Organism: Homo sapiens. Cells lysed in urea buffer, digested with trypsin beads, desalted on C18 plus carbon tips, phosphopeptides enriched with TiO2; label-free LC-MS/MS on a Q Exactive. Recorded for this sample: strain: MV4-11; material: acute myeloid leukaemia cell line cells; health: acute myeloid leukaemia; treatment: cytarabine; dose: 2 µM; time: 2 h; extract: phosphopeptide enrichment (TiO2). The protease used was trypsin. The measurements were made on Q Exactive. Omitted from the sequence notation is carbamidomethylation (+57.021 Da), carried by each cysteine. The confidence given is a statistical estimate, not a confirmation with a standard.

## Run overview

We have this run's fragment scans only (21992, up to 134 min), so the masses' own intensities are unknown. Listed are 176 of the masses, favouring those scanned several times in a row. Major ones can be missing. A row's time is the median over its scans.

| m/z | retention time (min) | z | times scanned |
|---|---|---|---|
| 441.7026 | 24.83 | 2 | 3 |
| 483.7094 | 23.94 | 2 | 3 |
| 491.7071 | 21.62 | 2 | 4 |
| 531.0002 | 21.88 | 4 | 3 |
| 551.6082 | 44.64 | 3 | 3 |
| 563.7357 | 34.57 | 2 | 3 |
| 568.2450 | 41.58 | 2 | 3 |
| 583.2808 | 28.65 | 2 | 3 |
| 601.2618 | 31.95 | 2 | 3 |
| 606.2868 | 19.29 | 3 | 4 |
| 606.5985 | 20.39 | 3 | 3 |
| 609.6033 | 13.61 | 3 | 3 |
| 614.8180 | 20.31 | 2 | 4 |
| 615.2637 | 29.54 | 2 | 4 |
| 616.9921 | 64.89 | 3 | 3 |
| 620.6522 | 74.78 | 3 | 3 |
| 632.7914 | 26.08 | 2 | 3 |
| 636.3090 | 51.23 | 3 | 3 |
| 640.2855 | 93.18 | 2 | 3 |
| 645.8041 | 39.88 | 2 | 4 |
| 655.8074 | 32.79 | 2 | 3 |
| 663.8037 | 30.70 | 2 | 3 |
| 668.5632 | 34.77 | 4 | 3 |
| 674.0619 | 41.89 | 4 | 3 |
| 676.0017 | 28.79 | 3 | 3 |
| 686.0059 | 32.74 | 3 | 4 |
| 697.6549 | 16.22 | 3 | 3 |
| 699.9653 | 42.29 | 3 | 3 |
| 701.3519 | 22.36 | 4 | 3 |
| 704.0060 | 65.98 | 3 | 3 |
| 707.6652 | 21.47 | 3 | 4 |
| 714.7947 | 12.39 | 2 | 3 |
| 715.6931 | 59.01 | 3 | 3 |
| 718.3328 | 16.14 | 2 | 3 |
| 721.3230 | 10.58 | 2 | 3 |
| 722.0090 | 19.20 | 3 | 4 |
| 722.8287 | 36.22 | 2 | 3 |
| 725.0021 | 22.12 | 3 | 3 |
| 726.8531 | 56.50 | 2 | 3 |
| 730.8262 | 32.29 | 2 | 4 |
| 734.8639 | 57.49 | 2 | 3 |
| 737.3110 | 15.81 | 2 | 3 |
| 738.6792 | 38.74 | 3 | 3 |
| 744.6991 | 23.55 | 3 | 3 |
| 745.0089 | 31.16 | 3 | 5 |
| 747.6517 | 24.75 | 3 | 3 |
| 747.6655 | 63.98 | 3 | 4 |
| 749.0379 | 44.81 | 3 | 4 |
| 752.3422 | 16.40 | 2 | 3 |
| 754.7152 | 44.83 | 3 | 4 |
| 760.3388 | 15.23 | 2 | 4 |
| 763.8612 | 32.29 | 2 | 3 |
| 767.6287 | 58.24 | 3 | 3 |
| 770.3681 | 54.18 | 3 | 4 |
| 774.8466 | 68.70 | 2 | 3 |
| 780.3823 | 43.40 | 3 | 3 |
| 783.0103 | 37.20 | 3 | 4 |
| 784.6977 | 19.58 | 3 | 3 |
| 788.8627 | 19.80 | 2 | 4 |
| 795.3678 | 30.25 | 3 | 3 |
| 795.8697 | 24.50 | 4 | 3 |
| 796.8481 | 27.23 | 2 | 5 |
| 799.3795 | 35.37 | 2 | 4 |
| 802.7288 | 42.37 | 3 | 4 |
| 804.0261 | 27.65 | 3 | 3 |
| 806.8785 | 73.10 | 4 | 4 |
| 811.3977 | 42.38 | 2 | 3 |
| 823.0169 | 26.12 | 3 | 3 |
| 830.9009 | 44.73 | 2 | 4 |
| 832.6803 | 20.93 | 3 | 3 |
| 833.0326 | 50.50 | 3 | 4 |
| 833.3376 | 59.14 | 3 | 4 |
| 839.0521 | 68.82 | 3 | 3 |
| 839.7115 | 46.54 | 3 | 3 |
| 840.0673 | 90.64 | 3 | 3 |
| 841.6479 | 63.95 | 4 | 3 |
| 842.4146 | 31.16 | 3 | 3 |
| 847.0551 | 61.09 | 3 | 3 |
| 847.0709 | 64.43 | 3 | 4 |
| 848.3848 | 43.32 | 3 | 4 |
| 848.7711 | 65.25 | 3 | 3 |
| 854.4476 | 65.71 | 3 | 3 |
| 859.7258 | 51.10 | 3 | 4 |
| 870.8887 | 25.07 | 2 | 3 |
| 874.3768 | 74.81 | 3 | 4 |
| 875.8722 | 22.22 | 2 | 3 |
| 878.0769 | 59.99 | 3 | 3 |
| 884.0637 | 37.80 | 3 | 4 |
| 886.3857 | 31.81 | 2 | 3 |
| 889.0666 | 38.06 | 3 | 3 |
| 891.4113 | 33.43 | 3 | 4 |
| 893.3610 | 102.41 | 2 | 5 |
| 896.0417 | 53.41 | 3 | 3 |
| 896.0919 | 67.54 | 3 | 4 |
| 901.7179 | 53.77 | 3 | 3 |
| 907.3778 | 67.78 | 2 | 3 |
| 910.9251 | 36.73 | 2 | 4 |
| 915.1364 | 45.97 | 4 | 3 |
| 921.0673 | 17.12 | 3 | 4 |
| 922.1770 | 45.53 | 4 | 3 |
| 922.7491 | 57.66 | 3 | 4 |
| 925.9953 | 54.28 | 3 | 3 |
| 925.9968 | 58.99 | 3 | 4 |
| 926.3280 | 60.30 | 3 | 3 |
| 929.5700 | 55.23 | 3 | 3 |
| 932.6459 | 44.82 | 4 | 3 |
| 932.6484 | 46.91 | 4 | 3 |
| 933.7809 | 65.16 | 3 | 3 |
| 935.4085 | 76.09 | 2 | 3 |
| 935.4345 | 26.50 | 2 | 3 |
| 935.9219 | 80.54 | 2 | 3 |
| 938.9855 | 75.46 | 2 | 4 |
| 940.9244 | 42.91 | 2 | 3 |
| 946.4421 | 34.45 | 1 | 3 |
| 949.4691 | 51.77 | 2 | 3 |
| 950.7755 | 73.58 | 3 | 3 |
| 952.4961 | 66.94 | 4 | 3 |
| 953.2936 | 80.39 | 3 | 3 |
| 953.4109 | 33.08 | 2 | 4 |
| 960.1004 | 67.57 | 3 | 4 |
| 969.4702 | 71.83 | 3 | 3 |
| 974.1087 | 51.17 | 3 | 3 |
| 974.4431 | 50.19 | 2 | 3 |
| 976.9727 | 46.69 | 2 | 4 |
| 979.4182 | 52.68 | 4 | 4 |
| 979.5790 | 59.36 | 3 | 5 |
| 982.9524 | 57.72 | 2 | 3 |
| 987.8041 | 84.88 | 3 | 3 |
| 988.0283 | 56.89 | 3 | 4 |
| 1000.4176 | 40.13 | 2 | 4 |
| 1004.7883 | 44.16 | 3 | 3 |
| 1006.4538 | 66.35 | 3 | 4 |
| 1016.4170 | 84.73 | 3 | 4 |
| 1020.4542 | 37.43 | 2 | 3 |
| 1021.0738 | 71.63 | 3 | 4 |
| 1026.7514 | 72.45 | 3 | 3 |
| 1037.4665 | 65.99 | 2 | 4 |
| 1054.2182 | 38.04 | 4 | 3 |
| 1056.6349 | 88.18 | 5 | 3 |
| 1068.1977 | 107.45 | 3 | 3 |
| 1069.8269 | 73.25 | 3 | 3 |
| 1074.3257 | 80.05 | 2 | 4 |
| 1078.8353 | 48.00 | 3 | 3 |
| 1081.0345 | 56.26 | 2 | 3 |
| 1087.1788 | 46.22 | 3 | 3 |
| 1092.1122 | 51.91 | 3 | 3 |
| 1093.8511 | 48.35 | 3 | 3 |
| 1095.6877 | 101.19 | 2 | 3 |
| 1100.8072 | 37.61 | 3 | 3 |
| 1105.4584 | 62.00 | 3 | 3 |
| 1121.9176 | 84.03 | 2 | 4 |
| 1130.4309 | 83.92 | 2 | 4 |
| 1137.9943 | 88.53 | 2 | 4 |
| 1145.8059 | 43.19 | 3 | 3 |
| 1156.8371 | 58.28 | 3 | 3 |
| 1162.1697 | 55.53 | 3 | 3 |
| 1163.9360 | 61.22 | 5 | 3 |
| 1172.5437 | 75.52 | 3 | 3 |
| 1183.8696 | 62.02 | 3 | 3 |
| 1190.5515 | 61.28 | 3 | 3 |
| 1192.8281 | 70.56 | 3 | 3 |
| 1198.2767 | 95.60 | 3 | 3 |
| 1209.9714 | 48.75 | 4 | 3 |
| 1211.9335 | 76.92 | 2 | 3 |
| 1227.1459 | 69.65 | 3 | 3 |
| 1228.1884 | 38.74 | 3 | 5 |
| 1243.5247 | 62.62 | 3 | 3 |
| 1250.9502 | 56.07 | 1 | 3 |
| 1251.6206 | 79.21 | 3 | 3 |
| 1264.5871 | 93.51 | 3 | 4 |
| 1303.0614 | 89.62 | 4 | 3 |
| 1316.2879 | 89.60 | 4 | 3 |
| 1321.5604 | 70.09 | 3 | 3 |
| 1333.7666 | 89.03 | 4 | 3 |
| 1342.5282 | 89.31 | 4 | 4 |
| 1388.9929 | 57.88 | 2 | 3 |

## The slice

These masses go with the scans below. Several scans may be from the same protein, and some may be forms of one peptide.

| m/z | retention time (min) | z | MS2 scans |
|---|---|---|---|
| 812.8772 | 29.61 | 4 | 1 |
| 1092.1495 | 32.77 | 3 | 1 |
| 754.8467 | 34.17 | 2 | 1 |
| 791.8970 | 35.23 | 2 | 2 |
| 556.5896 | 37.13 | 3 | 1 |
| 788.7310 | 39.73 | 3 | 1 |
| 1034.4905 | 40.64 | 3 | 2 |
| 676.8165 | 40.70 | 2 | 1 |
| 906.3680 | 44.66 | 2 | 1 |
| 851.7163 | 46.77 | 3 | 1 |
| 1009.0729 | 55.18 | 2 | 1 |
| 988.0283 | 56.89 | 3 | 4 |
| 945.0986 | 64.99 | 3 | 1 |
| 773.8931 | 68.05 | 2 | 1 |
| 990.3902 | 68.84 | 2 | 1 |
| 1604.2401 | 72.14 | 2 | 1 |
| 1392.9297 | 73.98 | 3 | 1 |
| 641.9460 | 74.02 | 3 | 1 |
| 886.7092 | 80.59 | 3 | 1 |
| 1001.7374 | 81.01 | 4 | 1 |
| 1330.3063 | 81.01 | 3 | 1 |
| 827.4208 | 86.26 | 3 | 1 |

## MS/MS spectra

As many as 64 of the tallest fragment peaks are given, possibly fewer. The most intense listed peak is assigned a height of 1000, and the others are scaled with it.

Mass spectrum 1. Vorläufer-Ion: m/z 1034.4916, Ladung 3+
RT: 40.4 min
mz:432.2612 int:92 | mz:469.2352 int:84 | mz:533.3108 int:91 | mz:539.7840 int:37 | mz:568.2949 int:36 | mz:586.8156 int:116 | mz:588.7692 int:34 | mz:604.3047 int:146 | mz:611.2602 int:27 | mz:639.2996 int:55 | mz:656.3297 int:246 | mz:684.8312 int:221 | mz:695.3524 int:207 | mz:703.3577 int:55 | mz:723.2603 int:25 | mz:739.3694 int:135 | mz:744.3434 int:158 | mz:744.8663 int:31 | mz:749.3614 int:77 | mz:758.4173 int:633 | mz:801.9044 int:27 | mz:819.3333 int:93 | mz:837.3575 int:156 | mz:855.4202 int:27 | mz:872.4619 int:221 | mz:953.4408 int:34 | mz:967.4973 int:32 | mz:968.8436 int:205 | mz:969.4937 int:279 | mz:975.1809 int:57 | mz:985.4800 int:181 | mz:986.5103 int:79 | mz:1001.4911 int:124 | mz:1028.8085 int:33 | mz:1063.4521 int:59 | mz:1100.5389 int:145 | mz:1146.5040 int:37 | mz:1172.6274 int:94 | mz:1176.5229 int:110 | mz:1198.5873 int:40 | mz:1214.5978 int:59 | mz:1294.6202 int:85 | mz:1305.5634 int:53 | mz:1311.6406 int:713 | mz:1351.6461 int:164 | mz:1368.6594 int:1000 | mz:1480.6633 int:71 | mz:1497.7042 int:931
Best match: S(ph)PGSNSKVPEIEVTVEGPNNNNPQTSAVR
Assignment confidence: weak, 40%
Alternative assignments: SPGSNS(ph)KVPEIEVTVEGPNNNNPQTSAVR [very weak, 30%]; SPGS(ph)NSKVPEIEVTVEGPNNNNPQTSAVR [very weak, 25%]
Too few site-determining ions to place the modification firmly.
Assignments for the first candidate: 432.2612: y4; 533.3108: y5; 539.7840: b11-H3PO4++; 588.7692: b11++; 604.3047: b12-H3PO4++; 656.3297: y12++; 684.8312: y13++; 739.3694: b8-H3PO4; 744.3434: b14-H2O++; 749.3614: y14++; 758.4173: y7; 819.3333: b8-H2O; 837.3575: b8; 855.4202: y8-NH3; 872.4619: y8; 969.4937: y9-NH3; 986.5103: y9; 1028.8085: prec-NH3+++; 1063.4521: b10; 1100.5389: y10; 1176.5229: b11; 1214.5978: y11; 1294.6202: y12-NH3; 1305.5634: b12; 1311.6406: y12; 1351.6461: y13-NH3; 1368.6594: y13; 1480.6633: y14-NH3; 1497.7042: y14

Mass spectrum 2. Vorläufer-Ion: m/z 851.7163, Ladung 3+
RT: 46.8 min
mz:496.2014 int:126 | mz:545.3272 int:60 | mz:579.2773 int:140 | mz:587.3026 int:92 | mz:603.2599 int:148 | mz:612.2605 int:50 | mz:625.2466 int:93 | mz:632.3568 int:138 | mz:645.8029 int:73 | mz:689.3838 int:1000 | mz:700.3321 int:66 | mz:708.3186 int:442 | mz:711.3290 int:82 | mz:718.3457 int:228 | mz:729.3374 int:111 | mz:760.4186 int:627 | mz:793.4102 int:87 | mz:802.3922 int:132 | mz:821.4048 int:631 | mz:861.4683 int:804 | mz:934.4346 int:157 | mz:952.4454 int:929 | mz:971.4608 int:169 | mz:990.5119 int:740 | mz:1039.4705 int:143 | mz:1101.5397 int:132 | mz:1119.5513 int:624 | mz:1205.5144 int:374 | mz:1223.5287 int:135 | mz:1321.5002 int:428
Best match: SFSKEELMSS(ph)DLEETAGSTSIPK
Assignment confidence: moderate, 65%
Alternative assignments: SFSKEELMS(ph)SDLEETAGSTSIPK [very weak, 30%]
Too few site-determining ions to place the modification firmly.
Assignments for the first candidate: 545.3272: y5; 579.2773: b5; 612.2605: b11-H3PO4++; 632.3568: y6; 689.3838: y7; 708.3186: b6; 760.4186: y8; 793.4102: a7; 821.4048: b7; 861.4683: y9; 934.4346: b8-H2O; 952.4454: b8; 990.5119: y10; 1039.4705: b9; 1101.5397: y11-H2O; 1119.5513: y11; 1223.5287: b11-H3PO4; 1321.5002: b11

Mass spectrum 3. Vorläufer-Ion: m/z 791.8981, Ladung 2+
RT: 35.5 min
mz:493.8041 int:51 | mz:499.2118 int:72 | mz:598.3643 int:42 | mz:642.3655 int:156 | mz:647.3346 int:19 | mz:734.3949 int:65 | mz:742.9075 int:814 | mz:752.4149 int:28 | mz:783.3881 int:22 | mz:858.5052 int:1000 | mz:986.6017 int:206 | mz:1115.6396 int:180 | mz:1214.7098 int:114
Best match: SNS(ph)VEKPVSSILSR
Assignment confidence: moderate, 75%
Alternative assignments: S(ph)NSVEKPVSSILSR [very weak, 15%]
Too few site-determining ions to place the modification firmly.
Assignments for the first candidate: 493.8041: y9++; 499.2118: b5-H3PO4; 642.3655: y12-H3PO4++; 742.9075: prec-H3PO4++; 783.3881: prec-NH3++; 858.5052: y8; 986.6017: y9; 1115.6396: y10; 1214.7098: y11

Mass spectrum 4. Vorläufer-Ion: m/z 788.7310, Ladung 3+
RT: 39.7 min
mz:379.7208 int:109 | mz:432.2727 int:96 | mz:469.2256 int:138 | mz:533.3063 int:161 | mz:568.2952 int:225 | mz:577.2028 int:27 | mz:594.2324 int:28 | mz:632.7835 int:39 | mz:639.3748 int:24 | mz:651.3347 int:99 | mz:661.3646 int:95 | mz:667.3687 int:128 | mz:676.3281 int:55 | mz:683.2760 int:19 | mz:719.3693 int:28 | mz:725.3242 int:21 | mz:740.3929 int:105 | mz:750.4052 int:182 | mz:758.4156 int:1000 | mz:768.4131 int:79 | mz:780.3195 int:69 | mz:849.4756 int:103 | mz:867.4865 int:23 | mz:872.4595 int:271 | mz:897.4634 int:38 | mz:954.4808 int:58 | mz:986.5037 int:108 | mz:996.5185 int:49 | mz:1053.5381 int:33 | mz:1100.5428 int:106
Best match: VPEIEVTVEGPNNNNPQTSAVR
Assignment confidence: very strong, 99%
Assignments: 533.3063: y5; 568.2952: b5; 639.3748: a6; 661.3646: y6; 667.3687: b6; 676.3281: y13-NH3++; 740.3929: y7-H2O; 750.4052: b7-H2O; 758.4156: y7; 768.4131: b7; 849.4756: b8-H2O; 867.4865: b8; 872.4595: y8; 954.4808: y18-H2O++; 986.5037: y9; 996.5185: b9; 1053.5381: b10; 1100.5428: y10

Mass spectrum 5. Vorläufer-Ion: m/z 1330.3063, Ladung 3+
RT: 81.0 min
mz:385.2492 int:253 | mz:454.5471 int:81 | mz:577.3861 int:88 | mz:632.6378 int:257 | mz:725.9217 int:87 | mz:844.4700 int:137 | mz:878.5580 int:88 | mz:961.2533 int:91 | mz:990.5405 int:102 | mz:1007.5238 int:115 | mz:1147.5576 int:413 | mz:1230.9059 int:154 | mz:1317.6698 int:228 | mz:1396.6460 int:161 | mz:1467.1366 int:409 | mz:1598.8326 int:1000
Best match: GLVGGQEEASQEAGLPAGAGPS(ph)PTFPALGIGMDSCVIPLR with an M+2 precursor
Assignment confidence: weak, 45%
Alternative assignments: GLVGGQEEASQEAGLPAGAGPSPT(ph)FPALGIGMDSCVIPLR with an M+2 precursor [very weak, 5%]; GLVGGQEEAS(ph)QEAGLPAGAGPSPTFPALGIGMDSCVIPLR with an M+2 precursor [very weak, 5%]; another sequence or form [weak, 45%]
Too few site-determining ions to place the modification firmly.
Assignments for the first candidate: 385.2492: y3; 844.4700: y7; 1147.5576: y10; 1317.6698: y12; 1598.8326: y15

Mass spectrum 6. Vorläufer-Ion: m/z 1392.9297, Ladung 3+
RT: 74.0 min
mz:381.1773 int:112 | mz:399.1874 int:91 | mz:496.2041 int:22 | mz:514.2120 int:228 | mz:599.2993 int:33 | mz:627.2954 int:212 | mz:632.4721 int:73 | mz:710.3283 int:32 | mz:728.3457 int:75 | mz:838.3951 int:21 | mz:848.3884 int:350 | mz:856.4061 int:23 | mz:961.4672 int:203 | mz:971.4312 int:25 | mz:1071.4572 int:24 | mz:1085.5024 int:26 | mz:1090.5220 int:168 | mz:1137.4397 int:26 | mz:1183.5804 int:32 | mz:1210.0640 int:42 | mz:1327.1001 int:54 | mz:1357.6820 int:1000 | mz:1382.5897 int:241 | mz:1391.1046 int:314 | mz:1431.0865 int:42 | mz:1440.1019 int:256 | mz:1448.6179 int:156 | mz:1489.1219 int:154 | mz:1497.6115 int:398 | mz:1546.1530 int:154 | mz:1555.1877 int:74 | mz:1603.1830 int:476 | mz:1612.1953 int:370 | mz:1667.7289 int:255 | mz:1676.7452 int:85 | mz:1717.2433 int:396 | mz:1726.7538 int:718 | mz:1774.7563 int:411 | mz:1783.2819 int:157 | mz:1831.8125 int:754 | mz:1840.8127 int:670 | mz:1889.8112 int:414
Best match: DPSVDITQDLVDESEEERFDDMSS(ph)PGLELPSCELSR
Assignment confidence: moderate, 65%
Alternative assignments: DPSVDITQDLVDESEEERFDDMS(ph)SPGLELPSCELSR [very weak, 15%]; DPSVDITQDLVDES(ph)EEERFDDMSSPGLELPSCELSR [very weak, 10%]
Too few site-determining ions to place the modification firmly.
Assignments for the first candidate: 381.1773: b4-H2O; 399.1874: b4; 496.2041: b5-H2O; 514.2120: b5; 599.2993: a6; 627.2954: b6; 710.3283: b7-H2O; 728.3457: b7; 838.3951: b8-H2O; 848.3884: y7; 856.4061: b8; 961.4672: y8; 971.4312: b9; 1090.5220: y9; 1183.5804: b11; 1357.6820: y12; 1391.1046: y24-H3PO4++; 1431.0865: y24-H2O++; 1440.1019: y24++; 1448.6179: y25-H3PO4++; 1497.6115: y25++; 1612.1953: y28-H3PO4++; 1726.7538: y30-H3PO4++; 1783.2819: y31-H3PO4++; 1840.8127: y32-H3PO4++; 1889.8112: y32++

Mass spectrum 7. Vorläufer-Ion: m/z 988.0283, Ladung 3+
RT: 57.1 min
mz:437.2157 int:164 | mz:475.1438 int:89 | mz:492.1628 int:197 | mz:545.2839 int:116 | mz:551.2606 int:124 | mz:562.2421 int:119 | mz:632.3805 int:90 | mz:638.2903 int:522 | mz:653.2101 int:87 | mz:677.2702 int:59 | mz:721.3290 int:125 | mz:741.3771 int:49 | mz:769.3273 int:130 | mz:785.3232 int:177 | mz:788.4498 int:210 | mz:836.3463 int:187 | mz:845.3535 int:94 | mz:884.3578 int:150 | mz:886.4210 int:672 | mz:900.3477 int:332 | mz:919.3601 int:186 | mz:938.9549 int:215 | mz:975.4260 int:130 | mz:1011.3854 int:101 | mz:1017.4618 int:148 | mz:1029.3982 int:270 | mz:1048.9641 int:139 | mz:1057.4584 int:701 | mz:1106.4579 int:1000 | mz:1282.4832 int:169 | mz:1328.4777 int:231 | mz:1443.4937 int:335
Best match: SVDFNNWKDWEDDS(ph)DEDM(ox)SNFDR
Assignment confidence: moderate, 70%
Alternative assignments: S(ph)VDFNNWKDWEDDSDEDM(ox)SNFDR [very weak, 20%]
Too few site-determining ions to place the modification firmly.
Assignments for the first candidate: 437.2157: y3; 551.2606: y4; 562.2421: int FNNW; 638.2903: y5; 721.3290: y6-CH4SO; 785.3232: y6; 845.3535: b7-H2O; 900.3477: y7; 1011.3854: y8-H2O; 1029.3982: y8; 1328.4777: y11-H3PO4; 1443.4937: y12-H3PO4

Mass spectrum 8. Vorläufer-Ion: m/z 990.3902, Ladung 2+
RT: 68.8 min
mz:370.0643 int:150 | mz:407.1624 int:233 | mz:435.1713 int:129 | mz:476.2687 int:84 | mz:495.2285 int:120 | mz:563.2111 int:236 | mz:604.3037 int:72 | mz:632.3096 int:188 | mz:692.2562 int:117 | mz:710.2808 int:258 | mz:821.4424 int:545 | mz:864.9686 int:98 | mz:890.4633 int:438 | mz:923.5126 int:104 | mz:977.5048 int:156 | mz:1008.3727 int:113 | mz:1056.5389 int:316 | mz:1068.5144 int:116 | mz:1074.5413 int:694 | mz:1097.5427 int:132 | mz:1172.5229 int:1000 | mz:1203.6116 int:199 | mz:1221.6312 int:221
Best match: S(ph)SDYQFPSS(ph)PFTDTLK
Assignment confidence: weak, 40%
Alternative assignments: SS(ph)DYQFPSS(ph)PFTDTLK [very weak, 35%]; S(ph)SDYQFPS(ph)SPFTDTLK [very weak, 5%]; another sequence or form [very weak, 20%]
Too few site-determining ions to place the modification firmly.
Assignments for the first candidate: 370.0643: b3; 476.2687: y4; 563.2111: b5-H3PO4; 710.2808: b6-H3PO4; 821.4424: y7; 890.4633: y8-H3PO4; 977.5048: y9-H3PO4; 1074.5413: y10-H3PO4; 1172.5229: y10; 1221.6312: y11-H3PO4

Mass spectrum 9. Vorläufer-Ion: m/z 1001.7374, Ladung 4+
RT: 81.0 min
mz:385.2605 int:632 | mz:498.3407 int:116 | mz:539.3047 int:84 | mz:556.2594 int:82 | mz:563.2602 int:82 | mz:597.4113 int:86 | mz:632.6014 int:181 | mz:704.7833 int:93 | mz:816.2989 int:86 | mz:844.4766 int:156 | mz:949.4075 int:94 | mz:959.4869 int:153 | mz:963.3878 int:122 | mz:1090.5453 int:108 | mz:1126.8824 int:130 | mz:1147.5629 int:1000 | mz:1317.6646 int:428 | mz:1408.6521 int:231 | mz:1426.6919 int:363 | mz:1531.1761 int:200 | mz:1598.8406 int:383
Best match: GLVGGQEEASQEAGLPAGAGPS(ph)P(ox)TFPALGIGMDSCVIPLR with an M+1 precursor
Assignment confidence: very weak, 30%
Alternative assignments: GLVGGQEEASQEAGLPAGAGP(ox)S(ph)PTFPALGIGMDSCVIPLR with an M+1 precursor [very weak, 30%]; GLVGGQEEASQEAGLP(ox)AGAGPS(ph)PTFPALGIGMDSCVIPLR with an M+1 precursor [very weak, 30%]
Too few site-determining ions to place the modification firmly.
Assignments for the first candidate: 385.2605: y3; 498.3407: y4; 597.4113: y5; 844.4766: y7; 959.4869: y8; 1090.5453: y9; 1147.5629: y10; 1317.6646: y12; 1408.6521: b15-H2O; 1426.6919: b15; 1598.8406: y15

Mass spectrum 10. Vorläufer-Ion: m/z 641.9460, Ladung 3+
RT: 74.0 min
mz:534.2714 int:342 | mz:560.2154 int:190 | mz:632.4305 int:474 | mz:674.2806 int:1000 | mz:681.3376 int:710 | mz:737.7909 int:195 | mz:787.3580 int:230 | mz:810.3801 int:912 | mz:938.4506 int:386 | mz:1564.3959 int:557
Best match: MLS(ph)SSDAITQEFMDLR
Assignment confidence: very weak, 30%
Alternative assignments: MLSS(ph)SDAITQEFMDLR [very weak, 30%]; MLSSS(ph)DAITQEFMDLR [very weak, 30%]
Too few site-determining ions to place the modification firmly.
Assignments for the first candidate: 534.2714: y4; 674.2806: b7-H3PO4; 681.3376: y5; 787.3580: b8-H3PO4; 810.3801: y6; 938.4506: y7

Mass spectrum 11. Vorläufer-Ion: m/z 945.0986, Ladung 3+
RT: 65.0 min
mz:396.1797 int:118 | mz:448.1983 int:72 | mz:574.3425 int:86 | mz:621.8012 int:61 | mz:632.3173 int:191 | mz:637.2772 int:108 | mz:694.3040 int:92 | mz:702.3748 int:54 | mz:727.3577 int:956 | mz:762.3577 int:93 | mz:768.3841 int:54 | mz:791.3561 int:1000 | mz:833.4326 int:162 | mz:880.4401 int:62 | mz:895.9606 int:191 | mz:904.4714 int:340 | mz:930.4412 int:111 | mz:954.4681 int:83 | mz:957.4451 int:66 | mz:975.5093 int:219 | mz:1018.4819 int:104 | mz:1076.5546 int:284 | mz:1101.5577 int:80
Best match: YHFSNLVS(ph)PTNLSQFNLPGPSM(ox)MR
Assignment confidence: weak, 40%
Alternative assignments: YHFSNLVS(ph)PTNLSQFNLPGPSMM(ox)R [weak, 40%]; another sequence or form [very weak, 20%]
Too few site-determining ions to place the modification firmly.
Assignments for the first candidate: 396.1797: y7++; 448.1983: b3; 621.8012: b11-H3PO4++; 637.2772: y5; 694.3040: y6; 727.3577: y7-CH4SO; 762.3577: b6; 791.3561: y7; 930.4412: b8-H3PO4; 1018.4819: y9; 1101.5577: y10-CH4SO

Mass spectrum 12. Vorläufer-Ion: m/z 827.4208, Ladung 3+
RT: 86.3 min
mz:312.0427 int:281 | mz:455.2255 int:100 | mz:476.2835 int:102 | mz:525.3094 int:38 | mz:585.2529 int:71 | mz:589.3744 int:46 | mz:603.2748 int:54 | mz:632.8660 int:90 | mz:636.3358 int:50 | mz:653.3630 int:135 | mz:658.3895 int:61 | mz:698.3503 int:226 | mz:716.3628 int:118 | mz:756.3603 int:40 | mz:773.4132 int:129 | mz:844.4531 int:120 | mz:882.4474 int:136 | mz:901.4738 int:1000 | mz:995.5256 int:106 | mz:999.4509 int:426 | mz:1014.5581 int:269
Best match: QLTEMLPSILNQLGADS(ph)LTSLR
Assignment confidence: moderate, 80%
Alternative assignments: QLTEMLPSILNQLGADSLTS(ph)LR [very weak, 5%]; another sequence or form [very weak, 15%]
Too few site-determining ions to place the modification firmly.
Assignments for the first candidate: 476.2835: y4; 589.3744: y5; 603.2748: b5; 653.3630: int PSILNQ; 658.3895: y6-H3PO4; 698.3503: b6-H2O; 716.3628: b6; 756.3603: y6; 773.4132: y7-H3PO4; 844.4531: y8-H3PO4; 882.4474: b8-H2O; 901.4738: y9-H3PO4; 995.5256: b9-H2O; 999.4509: y9; 1014.5581: y10-H3PO4

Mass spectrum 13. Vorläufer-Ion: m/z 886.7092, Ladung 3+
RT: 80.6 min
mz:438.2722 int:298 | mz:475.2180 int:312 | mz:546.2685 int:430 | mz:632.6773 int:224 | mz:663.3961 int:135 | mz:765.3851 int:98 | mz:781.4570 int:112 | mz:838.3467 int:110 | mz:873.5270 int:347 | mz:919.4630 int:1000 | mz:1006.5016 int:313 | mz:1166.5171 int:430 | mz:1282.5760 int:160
Best match: SVSS(ph)MSEFESLLDCSPYLAGGDAR
Assignment confidence: very weak, 10%
Alternative assignments: SVS(ph)SMSEFESLLDCSPYLAGGDAR [very weak, 10%]; SVSSMS(ph)EFESLLDCSPYLAGGDAR [very weak, 10%]; SVSSMSEFES(ph)LLDCSPYLAGGDAR [very weak, 10%]; another sequence or form [weak, 60%]
Too few site-determining ions to place the modification firmly.
Assignments for the first candidate: 475.2180: y5; 546.2685: y6; 919.4630: y9; 1006.5016: y10; 1166.5171: y11

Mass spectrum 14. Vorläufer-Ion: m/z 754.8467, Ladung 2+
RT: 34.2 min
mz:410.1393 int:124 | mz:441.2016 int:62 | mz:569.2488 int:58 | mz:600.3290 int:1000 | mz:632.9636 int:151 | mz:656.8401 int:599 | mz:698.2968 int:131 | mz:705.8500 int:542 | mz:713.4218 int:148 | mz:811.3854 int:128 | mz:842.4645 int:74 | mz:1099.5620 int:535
Best match: S(ph)EIEQEIPVEQK
Assignment confidence: strong, 90%
Assignments: 410.1393: b3; 441.2016: b4-H3PO4; 569.2488: b5-H3PO4; 600.3290: y5; 698.2968: b6-H3PO4; 705.8500: prec-H3PO4++; 713.4218: y6; 811.3854: b7-H3PO4; 842.4645: y7; 1099.5620: y9

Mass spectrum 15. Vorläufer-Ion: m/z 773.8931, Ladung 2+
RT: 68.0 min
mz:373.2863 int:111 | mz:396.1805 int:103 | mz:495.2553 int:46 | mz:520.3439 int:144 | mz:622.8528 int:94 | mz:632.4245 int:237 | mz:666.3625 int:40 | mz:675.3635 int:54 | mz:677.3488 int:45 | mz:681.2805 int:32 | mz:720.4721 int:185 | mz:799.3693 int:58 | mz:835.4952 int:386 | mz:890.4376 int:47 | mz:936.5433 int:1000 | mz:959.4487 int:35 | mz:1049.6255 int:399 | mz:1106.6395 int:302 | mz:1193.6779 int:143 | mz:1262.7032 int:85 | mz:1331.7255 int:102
Best match: VSS(ph)SGLTDSLFILK
Assignment confidence: moderate, 65%
Alternative assignments: VS(ph)SSGLTDSLFILK [very weak, 35%]
Too few site-determining ions to place the modification firmly.
Assignments for the first candidate: 373.2863: y3; 520.3439: y4; 675.3635: y13-H3PO4++; 720.4721: y6; 835.4952: y7; 936.5433: y8; 1049.6255: y9; 1106.6395: y10; 1193.6779: y11; 1262.7032: y12-H3PO4

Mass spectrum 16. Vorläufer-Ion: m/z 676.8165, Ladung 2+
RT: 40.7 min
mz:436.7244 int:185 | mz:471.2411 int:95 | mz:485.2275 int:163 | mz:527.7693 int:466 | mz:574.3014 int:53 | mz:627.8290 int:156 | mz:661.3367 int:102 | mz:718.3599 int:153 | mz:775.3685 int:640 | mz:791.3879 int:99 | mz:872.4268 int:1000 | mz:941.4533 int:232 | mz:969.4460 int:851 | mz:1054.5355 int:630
Best match: SILS(ph)PGGSCGPIK
Assignment confidence: very strong, 99%
Assignments: 436.7244: y9++; 527.7693: y11-H3PO4++; 574.3014: y5; 627.8290: prec-H3PO4++; 661.3367: y6; 718.3599: y7; 775.3685: y8; 872.4268: y9; 941.4533: y10-H3PO4; 1054.5355: y11-H3PO4

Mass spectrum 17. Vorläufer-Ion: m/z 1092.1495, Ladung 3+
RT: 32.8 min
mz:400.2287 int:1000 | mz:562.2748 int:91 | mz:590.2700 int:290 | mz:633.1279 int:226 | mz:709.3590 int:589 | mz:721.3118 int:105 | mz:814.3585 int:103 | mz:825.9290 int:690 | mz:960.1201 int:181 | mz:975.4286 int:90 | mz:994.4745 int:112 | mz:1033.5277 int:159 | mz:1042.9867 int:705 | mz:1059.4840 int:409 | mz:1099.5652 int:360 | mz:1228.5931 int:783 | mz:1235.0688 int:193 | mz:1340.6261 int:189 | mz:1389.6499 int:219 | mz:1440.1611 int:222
Best match: (ac)-AGQPGHMPHGGSS(ph)NNLCHTLGPVHPPDPQR
Assignment confidence: very weak, 20%
Alternative assignments: (ac)-AGQPGHMPHGGS(ph)SNNLCHTLGPVHPPDPQR [very weak, 20%]; (ac)-AGQPGHMPHGGSSNNLCHT(ph)LGPVHPPDPQR [very weak, 15%]; another sequence or form [weak, 45%]
Too few site-determining ions to place the modification firmly.
Assignments for the first candidate: 400.2287: y3; 562.2748: a6; 590.2700: b6; 709.3590: y6; 721.3118: b7; 1059.4840: prec-H3PO4+++; 1099.5652: y10; 1228.5931: y23-H3PO4++; 1440.1611: y26++

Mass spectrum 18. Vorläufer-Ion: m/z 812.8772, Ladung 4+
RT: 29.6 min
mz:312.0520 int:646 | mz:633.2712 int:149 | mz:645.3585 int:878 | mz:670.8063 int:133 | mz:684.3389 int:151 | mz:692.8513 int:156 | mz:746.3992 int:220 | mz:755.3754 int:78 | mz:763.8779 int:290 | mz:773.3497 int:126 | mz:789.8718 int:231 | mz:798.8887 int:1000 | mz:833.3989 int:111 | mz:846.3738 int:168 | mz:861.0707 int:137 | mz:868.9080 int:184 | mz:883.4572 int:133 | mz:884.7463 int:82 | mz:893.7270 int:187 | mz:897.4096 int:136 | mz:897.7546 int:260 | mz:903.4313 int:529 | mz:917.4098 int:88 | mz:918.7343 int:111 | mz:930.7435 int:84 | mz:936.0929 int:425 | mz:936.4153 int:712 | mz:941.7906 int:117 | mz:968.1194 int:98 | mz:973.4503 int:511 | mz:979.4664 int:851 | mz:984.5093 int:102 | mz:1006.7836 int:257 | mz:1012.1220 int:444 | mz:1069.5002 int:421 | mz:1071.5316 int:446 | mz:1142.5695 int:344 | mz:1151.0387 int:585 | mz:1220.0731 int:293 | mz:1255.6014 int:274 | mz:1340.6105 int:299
Best match: TIDLGAAAHYTGDKAS(ph)PDQNASTHTPQSSVK
Assignment confidence: strong, 90%
Assignments: 645.3585: y6; 684.3389: y13-NH3++; 692.8513: y13++; 746.3992: y7; 789.8718: y15-H2O++; 798.8887: y15++; 833.3989: y16-H3PO4++; 868.9080: y17-H3PO4++; 883.4572: y8; 936.0929: y27+++; 973.4503: y18-NH3++; 984.5093: y9; 1012.1220: y29+++; 1069.5002: y21-H3PO4++; 1071.5316: y10; 1142.5695: y11; 1151.0387: y22-H3PO4++

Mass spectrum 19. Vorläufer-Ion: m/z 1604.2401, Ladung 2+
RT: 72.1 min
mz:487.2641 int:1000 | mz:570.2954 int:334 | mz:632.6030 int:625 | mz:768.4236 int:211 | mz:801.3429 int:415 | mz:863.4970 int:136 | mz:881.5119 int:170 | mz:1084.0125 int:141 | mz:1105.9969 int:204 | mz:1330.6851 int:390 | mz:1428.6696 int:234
Best match: VVLGDGVQLPPGDYSTT(ph)PGGTLFSTT(ph)PGGTR
Assignment confidence: very weak, 20%
Alternative assignments: VVLGDGVQLPPGDYS(ph)TTPGGTLFSTT(ph)PGGTR [very weak, 15%]; VVLGDGVQLPPGDYSTT(ph)PGGTLFS(ph)TTPGGTR [very weak, 5%]; another sequence or form [weak, 60%]
Too few site-determining ions to place the modification firmly.
Assignments for the first candidate: 487.2641: y5; 570.2954: y6-H3PO4; 768.4236: b8; 863.4970: b9-H2O; 881.5119: b9; 1330.6851: y14-H3PO4; 1428.6696: y14

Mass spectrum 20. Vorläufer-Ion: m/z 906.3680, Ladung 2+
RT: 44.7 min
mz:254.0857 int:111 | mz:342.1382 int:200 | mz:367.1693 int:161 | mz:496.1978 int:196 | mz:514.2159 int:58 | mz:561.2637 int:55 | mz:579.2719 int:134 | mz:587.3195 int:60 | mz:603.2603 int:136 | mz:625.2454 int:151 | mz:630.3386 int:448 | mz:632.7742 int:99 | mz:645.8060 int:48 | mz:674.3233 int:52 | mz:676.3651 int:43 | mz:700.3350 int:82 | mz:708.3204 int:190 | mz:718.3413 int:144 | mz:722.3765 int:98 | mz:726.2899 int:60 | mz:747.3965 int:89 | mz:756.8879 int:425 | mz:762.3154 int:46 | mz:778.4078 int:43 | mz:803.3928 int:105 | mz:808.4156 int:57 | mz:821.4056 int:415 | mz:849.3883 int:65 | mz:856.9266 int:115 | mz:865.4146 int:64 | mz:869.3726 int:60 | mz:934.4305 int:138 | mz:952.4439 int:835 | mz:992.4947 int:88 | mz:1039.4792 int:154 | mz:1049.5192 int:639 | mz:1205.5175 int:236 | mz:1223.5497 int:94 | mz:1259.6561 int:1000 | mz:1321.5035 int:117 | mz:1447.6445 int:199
Best match: SFSKEELMSS(ph)DLEET
Assignment confidence: moderate, 75%
Alternative assignments: SFSKEELMSSDLEET(ph) [very weak, 10%]; another sequence or form [very weak, 15%]
Too few site-determining ions to place the modification firmly.
Assignments for the first candidate: 561.2637: b5-H2O; 579.2719: b5; 708.3204: b6; 762.3154: y7-H3PO4; 803.3928: b7-H2O; 821.4056: b7; 934.4305: b8-H2O; 952.4439: b8; 1039.4792: b9; 1321.5035: b11

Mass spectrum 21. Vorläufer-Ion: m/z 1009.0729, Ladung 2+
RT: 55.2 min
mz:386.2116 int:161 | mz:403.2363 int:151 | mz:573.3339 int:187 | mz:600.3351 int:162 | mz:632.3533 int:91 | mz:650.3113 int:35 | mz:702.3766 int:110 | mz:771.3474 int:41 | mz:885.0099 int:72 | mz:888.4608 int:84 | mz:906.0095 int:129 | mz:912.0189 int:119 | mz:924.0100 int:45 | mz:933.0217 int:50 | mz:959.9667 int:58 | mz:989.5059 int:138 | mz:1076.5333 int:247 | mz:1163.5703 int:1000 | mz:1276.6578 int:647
Best match: DRILIKLSSTWEGIQAGK with an M+2 precursor
Assignment confidence: strong, 90%
Assignments: 403.2363: y4; 573.3339: y6; 702.3766: y7; 888.4608: y8; 989.5059: y9; 1076.5333: y10; 1163.5703: y11; 1276.6578: y12

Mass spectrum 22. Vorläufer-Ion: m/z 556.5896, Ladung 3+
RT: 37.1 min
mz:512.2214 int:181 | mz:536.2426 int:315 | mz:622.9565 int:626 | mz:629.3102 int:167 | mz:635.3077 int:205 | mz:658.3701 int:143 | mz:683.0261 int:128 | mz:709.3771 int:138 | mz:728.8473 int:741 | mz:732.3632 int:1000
Best match: LPRLS(ph)CEPVMEEK
Assignment confidence: strong, 90%
Assignments: 536.2426: y4; 629.3102: b5-H2O; 635.3077: y5; 709.3771: b6-H3PO4; 728.8473: y12-H3PO4++; 732.3632: y6

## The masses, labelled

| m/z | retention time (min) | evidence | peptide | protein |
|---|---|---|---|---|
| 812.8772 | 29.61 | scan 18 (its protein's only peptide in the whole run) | TIDLGAAAHYTGDKAS(ph)PDQNASTHTPQSSVK | CLINT1 (rests on one peptide) |
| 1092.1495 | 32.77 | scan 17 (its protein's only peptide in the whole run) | (ac)-AGQPGHMPHGGSS(ph)NNLCHTLGPVHPPDPQR (only a guess) | NEK6, if the peptide is right (rests on one peptide) |
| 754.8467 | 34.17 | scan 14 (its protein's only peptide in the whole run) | S(ph)EIEQEIPVEQK | DDX21 (rests on one peptide) |
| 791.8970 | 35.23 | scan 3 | SNS(ph)VEKPVSSILSR (site uncertain) | EVL |
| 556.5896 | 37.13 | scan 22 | LPRLS(ph)CEPVMEEK | CDC42EP3 |
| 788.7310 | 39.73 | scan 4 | VPEIEVTVEGPNNNNPQTSAVR | GTF2I |
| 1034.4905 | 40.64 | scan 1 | S(ph)PGSNSKVPEIEVTVEGPNNNNPQTSAVR (site uncertain) | GTF2I |
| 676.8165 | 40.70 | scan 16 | SILS(ph)PGGSCGPIK | GTF2I |
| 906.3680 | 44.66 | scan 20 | SFSKEELMSS(ph)DLEET (site uncertain) | NOP56 |
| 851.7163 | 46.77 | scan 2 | SFSKEELMSS(ph)DLEETAGSTSIPK (site uncertain) | NOP56 |
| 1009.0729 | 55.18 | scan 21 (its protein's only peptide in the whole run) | DRILIKLSSTWEGIQAGK with an M+2 precursor | TALDO1 (rests on one peptide) |
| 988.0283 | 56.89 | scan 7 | SVDFNNWKDWEDDS(ph)DEDM(ox)SNFDR (site uncertain) | PTGES3 |
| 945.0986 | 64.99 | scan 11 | YHFSNLVS(ph)PTNLSQFNLPGPSM(ox)MR (site uncertain) | NAV3 |
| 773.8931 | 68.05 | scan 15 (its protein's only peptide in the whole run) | VSS(ph)SGLTDSLFILK (site uncertain) | DENND1B (rests on one peptide) |
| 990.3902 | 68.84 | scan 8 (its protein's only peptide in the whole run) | S(ph)SDYQFPSS(ph)PFTDTLK (site uncertain) | TASOR (rests on one peptide) |
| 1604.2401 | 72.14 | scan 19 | VVLGDGVQLPPGDYSTT(ph)PGGTLFSTT(ph)PGGTR (only a guess) | EIF4EBP1, if the peptide is right |
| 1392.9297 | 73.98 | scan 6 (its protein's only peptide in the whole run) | DPSVDITQDLVDESEEERFDDMSS(ph)PGLELPSCELSR (site uncertain) | PPP4R3A (rests on one peptide) |
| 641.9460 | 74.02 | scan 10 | MLS(ph)SSDAITQEFMDLR (site uncertain) | MACF1 |
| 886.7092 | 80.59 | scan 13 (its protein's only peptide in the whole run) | SVSS(ph)MSEFESLLDCSPYLAGGDAR (only a guess) | MTCL2, if the peptide is right (rests on one peptide) |
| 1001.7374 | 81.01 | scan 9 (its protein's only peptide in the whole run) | GLVGGQEEASQEAGLPAGAGPS(ph)P(ox)TFPALGIGMDSCVIPLR with an M+1 precursor (site uncertain) | SEPHS2 (rests on one peptide) |
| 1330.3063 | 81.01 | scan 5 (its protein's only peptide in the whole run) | GLVGGQEEASQEAGLPAGAGPS(ph)PTFPALGIGMDSCVIPLR with an M+2 precursor (only a guess) | SEPHS2, if the peptide is right (rests on one peptide) |
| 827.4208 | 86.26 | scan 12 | QLTEMLPSILNQLGADS(ph)LTSLR (site uncertain) | BTF3 |

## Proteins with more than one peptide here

- Scans 1, 4 and 16: 3 peptides of General transcription factor II-I (GTF2I, P78347). These scans cover residues 207-219 and 674-702 of its 998 residues.
- Scans 2 and 20: 2 peptides of Nucleolar protein 56 (NOP56, O00567). These scans cover residues 511-533 of its 594 residues.